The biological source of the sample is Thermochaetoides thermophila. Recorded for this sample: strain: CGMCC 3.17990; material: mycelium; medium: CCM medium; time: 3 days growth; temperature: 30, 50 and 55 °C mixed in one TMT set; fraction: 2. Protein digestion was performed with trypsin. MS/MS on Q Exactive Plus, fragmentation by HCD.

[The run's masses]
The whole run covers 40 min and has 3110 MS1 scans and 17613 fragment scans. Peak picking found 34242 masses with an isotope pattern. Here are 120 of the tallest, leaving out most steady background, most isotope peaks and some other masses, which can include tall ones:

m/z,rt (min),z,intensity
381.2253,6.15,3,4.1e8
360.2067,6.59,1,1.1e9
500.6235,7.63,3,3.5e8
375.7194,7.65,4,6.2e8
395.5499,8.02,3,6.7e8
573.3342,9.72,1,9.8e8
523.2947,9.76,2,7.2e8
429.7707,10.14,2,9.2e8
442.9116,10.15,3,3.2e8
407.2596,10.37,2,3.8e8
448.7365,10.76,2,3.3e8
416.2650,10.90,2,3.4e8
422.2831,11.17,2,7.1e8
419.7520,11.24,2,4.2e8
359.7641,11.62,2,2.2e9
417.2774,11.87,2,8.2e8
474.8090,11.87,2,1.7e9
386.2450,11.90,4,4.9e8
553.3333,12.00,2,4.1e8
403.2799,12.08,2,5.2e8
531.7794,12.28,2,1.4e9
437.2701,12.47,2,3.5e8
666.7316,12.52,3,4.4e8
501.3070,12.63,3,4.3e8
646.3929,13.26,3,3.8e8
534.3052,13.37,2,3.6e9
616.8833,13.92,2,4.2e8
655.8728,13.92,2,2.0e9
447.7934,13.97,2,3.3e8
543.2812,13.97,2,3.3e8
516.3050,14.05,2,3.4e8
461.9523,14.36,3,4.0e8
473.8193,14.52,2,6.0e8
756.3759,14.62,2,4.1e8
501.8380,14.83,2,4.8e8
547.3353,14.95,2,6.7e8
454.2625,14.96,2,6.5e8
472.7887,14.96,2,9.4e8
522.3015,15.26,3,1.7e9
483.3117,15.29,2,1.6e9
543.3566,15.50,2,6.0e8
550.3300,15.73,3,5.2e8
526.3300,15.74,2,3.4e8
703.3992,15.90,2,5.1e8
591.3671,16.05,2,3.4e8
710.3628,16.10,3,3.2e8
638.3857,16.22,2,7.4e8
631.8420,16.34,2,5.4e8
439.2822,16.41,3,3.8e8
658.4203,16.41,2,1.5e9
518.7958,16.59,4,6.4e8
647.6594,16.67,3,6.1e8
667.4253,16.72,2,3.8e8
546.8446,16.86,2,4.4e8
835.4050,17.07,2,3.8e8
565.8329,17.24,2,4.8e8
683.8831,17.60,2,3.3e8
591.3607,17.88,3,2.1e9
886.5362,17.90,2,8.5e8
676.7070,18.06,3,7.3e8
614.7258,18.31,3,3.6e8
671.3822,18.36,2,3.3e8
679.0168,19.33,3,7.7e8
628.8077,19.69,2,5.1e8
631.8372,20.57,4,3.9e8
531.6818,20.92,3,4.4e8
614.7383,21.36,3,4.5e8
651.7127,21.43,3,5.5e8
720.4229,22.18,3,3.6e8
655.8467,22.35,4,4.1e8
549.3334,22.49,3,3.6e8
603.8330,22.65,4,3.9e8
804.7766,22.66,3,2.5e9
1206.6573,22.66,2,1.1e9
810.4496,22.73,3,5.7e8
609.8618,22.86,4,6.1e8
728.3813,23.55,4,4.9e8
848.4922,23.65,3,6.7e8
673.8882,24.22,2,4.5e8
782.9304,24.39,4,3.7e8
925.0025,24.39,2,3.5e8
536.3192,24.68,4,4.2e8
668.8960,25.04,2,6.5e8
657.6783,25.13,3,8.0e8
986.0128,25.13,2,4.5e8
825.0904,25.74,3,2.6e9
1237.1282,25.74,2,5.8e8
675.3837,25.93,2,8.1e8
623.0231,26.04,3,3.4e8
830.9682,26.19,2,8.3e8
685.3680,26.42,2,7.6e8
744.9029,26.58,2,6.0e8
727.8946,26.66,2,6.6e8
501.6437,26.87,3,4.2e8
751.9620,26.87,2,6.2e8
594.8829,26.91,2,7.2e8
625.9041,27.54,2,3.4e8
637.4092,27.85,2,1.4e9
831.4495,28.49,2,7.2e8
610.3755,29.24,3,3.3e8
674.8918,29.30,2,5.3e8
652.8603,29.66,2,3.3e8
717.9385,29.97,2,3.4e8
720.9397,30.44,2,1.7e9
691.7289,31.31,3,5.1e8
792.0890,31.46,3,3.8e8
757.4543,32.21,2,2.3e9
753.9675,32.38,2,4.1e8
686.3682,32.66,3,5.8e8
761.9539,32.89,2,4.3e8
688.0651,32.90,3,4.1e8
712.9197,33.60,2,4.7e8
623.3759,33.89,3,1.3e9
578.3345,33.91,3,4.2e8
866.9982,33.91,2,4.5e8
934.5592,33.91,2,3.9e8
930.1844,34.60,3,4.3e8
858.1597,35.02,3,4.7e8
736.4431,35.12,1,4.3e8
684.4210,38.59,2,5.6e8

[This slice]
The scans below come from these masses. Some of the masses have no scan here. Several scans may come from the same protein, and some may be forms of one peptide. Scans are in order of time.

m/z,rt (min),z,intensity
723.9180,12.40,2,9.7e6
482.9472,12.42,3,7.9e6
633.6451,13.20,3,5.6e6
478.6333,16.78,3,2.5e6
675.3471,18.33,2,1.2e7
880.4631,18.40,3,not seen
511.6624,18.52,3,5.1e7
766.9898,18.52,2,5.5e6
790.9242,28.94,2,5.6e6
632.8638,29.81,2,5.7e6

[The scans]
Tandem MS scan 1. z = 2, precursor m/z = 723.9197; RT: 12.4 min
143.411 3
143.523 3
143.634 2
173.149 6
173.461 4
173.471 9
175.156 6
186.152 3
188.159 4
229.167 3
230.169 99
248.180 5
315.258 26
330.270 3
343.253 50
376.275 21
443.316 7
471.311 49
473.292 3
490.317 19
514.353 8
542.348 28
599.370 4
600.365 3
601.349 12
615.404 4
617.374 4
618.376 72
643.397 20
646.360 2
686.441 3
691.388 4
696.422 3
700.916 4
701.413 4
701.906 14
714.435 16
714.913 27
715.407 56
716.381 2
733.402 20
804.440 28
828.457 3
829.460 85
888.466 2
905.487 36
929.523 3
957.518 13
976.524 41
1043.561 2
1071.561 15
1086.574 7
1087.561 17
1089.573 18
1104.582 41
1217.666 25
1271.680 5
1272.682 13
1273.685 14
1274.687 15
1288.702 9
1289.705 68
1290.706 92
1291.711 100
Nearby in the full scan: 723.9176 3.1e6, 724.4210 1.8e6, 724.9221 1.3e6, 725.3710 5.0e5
Peak labels: y1 +K(+229.16) (376.275); y2 +N (490.317); y3 +Q (618.376); y4 +D (733.402); y5 +A (804.440); y6 +T (905.487); y7 +A (976.524); y8 +Q (1104.582); b1 +(+229.16)-L (343.253); b2 +Q (471.311); b3 +A (542.348); b4 +T (643.397); b5 +A (714.435); b6 +D (829.460); b7 +Q (957.518); b8 +N (1071.561); y2-NH3 (473.292); y3-H2O (600.365); y3-NH3 (601.349); y4-NH3 (716.381); y6-NH3 (888.466); y8-H2O (1086.574); y8-NH3 (1087.561); b5-H2O (696.422); a1 (315.258); a2 (443.316); a3 (514.353); a4 (615.404); a5 (686.441); a7 (929.523); a8 (1043.561); parent-H2O^2+ (714.913); parent-NH3^2+ (715.407); cleaved tag (230.169)
Candidate peptides: {"(+229.16)-LQATADQNK(+229.16)": "almost certain"}

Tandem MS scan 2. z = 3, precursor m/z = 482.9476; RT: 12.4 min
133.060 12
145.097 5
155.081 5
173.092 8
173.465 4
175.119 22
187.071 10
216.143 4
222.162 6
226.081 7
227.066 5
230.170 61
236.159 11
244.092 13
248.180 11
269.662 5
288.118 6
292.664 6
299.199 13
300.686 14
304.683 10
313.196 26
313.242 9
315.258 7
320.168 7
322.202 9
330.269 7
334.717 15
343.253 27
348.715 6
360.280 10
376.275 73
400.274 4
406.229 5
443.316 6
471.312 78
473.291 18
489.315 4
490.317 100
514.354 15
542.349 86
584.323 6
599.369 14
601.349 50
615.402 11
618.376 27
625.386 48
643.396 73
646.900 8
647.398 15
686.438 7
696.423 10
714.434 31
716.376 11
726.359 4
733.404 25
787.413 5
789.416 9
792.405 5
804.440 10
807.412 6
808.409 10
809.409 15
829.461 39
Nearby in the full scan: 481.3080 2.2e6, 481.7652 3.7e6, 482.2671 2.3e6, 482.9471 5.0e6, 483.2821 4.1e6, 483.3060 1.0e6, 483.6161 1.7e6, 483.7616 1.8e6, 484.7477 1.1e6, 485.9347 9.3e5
Same neutral mass as scan 1, at another charge and at about the same time. The peaks in common include scan 1's b4, b5, b6, y1, y2, y3, y4 and y5.
Peak labels: y1 +K(+229.16) (376.275); y2 +N (490.317); y3 +Q (618.376); y4 +D (733.404); y5 +A (804.440); b1 +(+229.16)-L (343.253); b2 +Q (471.312); b3 +A (542.349); b4 +T (643.396); b5 +A (714.434); b6 +D (829.461); y2-NH3 (473.291); y3-NH3 (601.349); y4-NH3 (716.376); y5-NH3 (787.413); b4-H2O (625.386); b5-H2O (696.423); a1 (315.258); a2 (443.316); a3 (514.354); a4 (615.402); a5 (686.438); int AT-CO (145.097); int AT-H2O (155.081); int AT (173.092); int AD (187.071); int DQ (244.092); int TAD (288.118); cleaved tag (230.170)
Candidate peptides: {"(+229.16)-LQATADQNK(+229.16)": "almost certain"}

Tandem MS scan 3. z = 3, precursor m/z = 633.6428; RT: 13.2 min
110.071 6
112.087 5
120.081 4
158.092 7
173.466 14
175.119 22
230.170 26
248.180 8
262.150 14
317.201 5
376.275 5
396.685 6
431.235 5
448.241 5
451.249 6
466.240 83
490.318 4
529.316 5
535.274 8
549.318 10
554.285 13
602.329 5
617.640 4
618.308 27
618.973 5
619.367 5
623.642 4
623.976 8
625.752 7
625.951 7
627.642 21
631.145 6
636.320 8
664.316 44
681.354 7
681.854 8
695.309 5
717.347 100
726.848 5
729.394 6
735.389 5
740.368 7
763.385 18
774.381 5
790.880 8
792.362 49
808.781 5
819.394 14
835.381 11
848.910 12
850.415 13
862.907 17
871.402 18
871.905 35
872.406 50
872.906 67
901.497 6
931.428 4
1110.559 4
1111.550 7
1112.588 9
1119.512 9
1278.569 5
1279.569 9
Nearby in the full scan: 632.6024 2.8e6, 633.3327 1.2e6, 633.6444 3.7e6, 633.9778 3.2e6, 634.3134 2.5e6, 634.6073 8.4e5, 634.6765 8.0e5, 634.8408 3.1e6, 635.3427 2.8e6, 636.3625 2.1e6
Peak labels: y1 +R (175.119); y2 +S (262.150); y4 +FG (466.240); y6 +ND (695.309); y7 +P (792.362); y7^2+ (396.685); y11^2+ (618.308); b1 +(+229.16)-S (317.201); b2 +M (448.241); b3 +S (535.274); b4 +E (664.316); b5 +V (763.385); b6 +S (850.415); b8^2+ +TR (554.285); b11^2+ +PND (717.347); b12^2+ +F (790.880); b13^2+ +G (819.394); b14^2+ +S (862.907); y1-NH3 (158.092); y8-NH3 (931.428); y10-NH3 (1119.512); a4 (636.320); a5 (735.389); parent-H2O^3+ (627.642); Imm-R-NH3 (112.087); Imm-F (120.081); cleaved tag (230.170)
Candidate peptides: {"(+229.16)-SMSEVSTRPNDFGSR": "almost certain"}

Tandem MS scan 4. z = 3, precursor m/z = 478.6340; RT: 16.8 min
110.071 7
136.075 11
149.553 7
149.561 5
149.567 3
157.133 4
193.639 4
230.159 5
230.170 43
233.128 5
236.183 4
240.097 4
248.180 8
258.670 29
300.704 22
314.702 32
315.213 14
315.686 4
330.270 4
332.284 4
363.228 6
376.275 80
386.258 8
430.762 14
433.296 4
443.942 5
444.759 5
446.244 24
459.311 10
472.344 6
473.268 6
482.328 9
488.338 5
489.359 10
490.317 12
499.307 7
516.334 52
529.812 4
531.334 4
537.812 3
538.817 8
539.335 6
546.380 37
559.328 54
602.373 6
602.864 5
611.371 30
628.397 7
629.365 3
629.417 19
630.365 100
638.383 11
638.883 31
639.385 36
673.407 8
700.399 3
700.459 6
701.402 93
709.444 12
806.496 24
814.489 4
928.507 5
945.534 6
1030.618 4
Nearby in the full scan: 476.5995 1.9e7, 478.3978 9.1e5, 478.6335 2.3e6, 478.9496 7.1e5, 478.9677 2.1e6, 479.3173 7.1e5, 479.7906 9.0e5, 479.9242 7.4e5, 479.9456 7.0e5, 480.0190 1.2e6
Peak labels: y1 +K(+229.16) (376.275); y2 +I (489.359); y3 +G (546.380); y4 +Y (709.444); y5 +P (806.496); b1^2+ +(+229.16)-R (193.639); b3 +LE (628.397); b3^2+ (314.702); b4^2+ +P (363.228); b5^2+ +Y (444.759); b6 +G (945.534); b6^2+ (473.268); b7^2+ +I (529.812); y7-H2O (1030.618); b2-NH3 (482.328); b3-NH3 (611.371); b6-NH3 (928.507); Imm-Y (136.075); cleaved tag (230.170)
Candidate peptides: {"(+229.16)-RLEPYGIK(+229.16)": "almost certain"}

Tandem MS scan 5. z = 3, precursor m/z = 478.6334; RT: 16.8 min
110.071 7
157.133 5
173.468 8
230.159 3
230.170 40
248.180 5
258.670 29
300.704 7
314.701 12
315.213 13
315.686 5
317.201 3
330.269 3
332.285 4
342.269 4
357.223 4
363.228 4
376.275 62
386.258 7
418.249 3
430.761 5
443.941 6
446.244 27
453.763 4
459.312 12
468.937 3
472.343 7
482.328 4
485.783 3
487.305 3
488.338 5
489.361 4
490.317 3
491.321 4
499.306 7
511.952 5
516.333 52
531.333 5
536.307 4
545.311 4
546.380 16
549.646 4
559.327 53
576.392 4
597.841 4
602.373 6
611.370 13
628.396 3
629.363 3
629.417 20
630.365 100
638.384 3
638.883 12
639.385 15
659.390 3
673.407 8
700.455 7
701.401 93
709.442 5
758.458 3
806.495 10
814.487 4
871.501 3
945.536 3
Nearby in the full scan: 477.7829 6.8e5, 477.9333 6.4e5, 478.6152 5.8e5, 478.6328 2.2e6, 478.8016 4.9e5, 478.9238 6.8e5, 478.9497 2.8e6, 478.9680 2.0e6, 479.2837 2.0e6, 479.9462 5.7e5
The same precursor as scan 4 and at about the same time. Shared peaks include scan 4's b3^2+, b4^2+, b6, y1, y2, y3, y4 and y5.
Peak labels: y1 +K(+229.16) (376.275); y2 +I (489.361); y3 +G (546.380); y4 +Y (709.442); y5 +P (806.495); b3 +(+229.16)-RLE (628.396); b3^2+ (314.701); b4^2+ +P (363.228); b6 +YG (945.536); b2-NH3 (482.328); b3-NH3 (611.370); cleaved tag (230.170)
Candidate peptides: {"(+229.16)-RLEPYGIK(+229.16)": "almost certain"}

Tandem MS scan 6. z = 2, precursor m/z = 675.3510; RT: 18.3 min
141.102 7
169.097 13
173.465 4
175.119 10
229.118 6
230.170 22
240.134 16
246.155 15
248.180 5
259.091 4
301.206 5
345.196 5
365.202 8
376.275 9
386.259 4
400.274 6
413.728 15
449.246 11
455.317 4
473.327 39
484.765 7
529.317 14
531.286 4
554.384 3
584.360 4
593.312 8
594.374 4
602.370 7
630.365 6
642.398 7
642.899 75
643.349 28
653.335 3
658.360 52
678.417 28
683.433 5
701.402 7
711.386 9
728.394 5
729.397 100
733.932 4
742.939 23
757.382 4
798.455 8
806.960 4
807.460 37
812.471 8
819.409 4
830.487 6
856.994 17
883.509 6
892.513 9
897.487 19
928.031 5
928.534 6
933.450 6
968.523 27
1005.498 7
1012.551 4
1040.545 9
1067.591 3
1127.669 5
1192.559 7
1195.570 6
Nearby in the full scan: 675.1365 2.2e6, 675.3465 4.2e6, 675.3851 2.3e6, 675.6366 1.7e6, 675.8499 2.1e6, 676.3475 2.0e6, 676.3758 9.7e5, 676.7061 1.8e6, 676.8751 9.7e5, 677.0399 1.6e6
Peak labels: y1 +R (175.119); y4 +NIE (531.286); y6 +PE (757.382); y8 +FT (1005.498); b1 +(+229.16)-D (345.196); b3 +FT (593.312); b5 +PE (819.409); b6 +N (933.450); cleaved tag (230.170)
Candidate peptides: {"(+229.16)-DFTPENIER": "highly likely"}

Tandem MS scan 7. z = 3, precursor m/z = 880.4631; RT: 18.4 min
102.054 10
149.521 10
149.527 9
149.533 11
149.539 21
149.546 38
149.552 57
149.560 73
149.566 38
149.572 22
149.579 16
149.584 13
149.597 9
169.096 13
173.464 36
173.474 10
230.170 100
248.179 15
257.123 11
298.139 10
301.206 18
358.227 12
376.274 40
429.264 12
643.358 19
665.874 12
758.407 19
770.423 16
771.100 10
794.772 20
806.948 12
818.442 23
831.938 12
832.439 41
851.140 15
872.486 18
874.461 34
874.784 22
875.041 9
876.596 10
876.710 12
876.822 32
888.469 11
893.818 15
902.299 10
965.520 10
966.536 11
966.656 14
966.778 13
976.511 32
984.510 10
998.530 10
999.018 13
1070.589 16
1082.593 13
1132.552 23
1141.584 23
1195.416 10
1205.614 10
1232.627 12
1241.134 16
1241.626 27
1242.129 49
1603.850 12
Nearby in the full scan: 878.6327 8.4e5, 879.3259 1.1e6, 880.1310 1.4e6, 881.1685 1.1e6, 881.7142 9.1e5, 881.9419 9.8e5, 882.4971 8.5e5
Peak labels: y1 +K(+229.16) (376.274); y7 (976.511); b1 +(+229.16)-Q (358.227); b2 +A (429.264); b4 +VD (643.358); b10^2+ (758.407); b11^2+ +F (831.938); parent-NH3^3+ (874.461); Imm-E (102.054); cleaved tag (230.170); b11^2+ isotope (832.439)
Candidate peptides: {"(+229.16)-QAVDEAK(+229.16)EEGFPTSAEDK(+229.16) isolated at M+1": "more likely than not"}

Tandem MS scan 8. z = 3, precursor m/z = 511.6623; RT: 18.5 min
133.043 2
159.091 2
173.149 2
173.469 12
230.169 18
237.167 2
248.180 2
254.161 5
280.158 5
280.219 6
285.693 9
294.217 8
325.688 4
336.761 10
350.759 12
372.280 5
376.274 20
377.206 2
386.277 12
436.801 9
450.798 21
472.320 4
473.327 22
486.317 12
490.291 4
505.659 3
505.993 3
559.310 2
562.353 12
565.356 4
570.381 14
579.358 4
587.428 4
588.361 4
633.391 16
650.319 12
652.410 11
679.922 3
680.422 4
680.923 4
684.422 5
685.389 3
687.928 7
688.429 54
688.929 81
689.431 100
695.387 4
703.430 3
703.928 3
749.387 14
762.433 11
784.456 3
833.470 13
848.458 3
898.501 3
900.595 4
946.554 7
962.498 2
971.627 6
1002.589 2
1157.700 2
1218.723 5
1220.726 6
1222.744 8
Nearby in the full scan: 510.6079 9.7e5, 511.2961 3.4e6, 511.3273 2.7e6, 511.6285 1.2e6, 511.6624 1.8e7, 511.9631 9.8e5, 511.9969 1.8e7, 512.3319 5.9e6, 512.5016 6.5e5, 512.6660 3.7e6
Peak labels: y1 +K(+229.16) (376.274); y2 +W (562.353); y3 +A (633.391); y4 +E (762.433); y5 +A (833.470); y6 +I (946.554); b1 +(+229.16)-K(+229.16) (587.428); b1^2+ (294.217); b2^2+ +I (350.759); b3^2+ +A (386.277); b4 +E (900.595); b4^2+ (450.798); b5 +A (971.627); b5^2+ (486.317); b6 +W (1157.700); b6^2+ (579.358); parent-H2O^3+ (505.659); Imm-W (159.091); cleaved tag (230.169); parent-H2O^3+ isotope (505.993)
Candidate peptides: {"(+229.16)-K(+229.16)IAEAWK(+229.16)": "almost certain"}

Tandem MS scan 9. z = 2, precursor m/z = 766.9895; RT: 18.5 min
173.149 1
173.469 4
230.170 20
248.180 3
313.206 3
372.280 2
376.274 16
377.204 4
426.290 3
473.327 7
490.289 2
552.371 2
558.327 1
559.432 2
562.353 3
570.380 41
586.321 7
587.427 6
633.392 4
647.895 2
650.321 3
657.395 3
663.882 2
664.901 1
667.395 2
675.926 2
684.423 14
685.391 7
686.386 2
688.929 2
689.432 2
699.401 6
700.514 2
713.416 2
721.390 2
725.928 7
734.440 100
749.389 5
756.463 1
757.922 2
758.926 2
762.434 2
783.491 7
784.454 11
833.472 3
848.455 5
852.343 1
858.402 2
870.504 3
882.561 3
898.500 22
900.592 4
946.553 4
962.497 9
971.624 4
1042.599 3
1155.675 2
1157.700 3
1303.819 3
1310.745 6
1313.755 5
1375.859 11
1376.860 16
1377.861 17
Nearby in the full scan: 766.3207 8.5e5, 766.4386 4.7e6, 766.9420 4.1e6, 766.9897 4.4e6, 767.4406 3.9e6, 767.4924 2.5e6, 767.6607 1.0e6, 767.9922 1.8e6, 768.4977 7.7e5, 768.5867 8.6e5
The same neutral mass as scan 8, in a different charge state and at about the same time. Shared peaks include that scan's b5, b6, y1, y2, y3, y4, y5 and y6.
Peak labels: y1 +K(+229.16) (376.274); y2 +W (562.353); y3 +A (633.392); y4 +E (762.434); y5 +A (833.472); y6 +I (946.553); b1 +(+229.16)-K(+229.16) (587.427); b2 +I (700.514); b4 +AE (900.592); b5 +A (971.624); b6 +W (1157.700); a1 (559.432); cleaved tag (230.170)
Candidate peptides: {"(+229.16)-K(+229.16)IAEAWK(+229.16)": "highly likely"}

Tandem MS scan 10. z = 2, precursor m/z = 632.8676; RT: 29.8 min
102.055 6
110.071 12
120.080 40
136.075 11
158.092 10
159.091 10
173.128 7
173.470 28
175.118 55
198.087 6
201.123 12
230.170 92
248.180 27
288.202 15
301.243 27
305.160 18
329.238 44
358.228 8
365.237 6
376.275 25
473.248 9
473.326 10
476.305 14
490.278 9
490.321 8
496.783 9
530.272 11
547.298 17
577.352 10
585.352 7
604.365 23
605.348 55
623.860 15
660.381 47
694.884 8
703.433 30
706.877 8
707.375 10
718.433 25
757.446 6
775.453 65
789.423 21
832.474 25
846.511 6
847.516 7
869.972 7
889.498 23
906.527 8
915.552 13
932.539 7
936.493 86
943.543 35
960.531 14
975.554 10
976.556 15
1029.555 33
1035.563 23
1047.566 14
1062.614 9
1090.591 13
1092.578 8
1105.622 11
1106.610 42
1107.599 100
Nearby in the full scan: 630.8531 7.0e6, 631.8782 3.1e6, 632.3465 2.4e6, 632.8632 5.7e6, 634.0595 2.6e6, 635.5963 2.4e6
Peak labels: y1 +R (175.118); y4 +PAF (490.278); y5 +G (547.298); y6 +L (660.381); y7 +E (789.423); y8 +F (936.493); b1 +(+229.16)-V (329.238); b2 +F (476.305); b3 +E (605.348); b4 +L (718.433); b5 +G (775.453); b7 +PA (943.543); y1-NH3 (158.092); y2-NH3 (305.160); y4-NH3 (473.248); y5-NH3 (530.272); b5-H2O (757.446); a1 (301.243); a3 (577.352); a7 (915.552); parent-H2O^2+ (623.860); Imm-E (102.055); Imm-F (120.080); cleaved tag (230.170)
Candidate peptides: {"(+229.16)-VFELGPAFR": "almost certain"}

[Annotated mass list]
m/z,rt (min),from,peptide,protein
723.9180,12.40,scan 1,(+229.16)-LQATADQNK(+229.16),HMG box domain-containing protein (G0S0C7)
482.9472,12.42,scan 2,(+229.16)-LQATADQNK(+229.16),HMG box domain-containing protein (G0S0C7)
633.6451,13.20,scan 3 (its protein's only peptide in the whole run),(+229.16)-SMSEVSTRPNDFGSR,Putative universal stress protein (G0SAI2) (rests on one peptide)
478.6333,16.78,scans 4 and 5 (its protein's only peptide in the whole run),(+229.16)-RLEPYGIK(+229.16),RNA helicase (G0S0B9) (rests on one peptide)
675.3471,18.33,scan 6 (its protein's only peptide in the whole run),(+229.16)-DFTPENIER,Mediator of RNA polymerase II transcription subunit 7 (G0SEM4) (rests on one peptide)
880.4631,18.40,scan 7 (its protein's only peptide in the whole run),(+229.16)-QAVDEAK(+229.16)EEGFPTSAEDK(+229.16) isolated at M+1 (uncertain),"Mitochondrial import receptor subunit TOM20 (G0S6E4), if the peptide is right (rests on one peptide)"
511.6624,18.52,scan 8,(+229.16)-K(+229.16)IAEAWK(+229.16),HMG box domain-containing protein (G0S0C7)
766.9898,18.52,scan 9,(+229.16)-K(+229.16)IAEAWK(+229.16),HMG box domain-containing protein (G0S0C7)
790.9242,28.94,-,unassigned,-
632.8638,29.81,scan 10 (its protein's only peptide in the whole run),(+229.16)-VFELGPAFR,Lysyl-tRNA synthetase (G0SHW1) (rests on one peptide)

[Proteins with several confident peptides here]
- Scans 1, 2, 8 and 9: 2 peptides of HMG box domain-containing protein (CTHT_0009550, G0S0C7, Chaetomium thermophilum). These scans cover residues 183-191 and 268-274 of its 305 residues.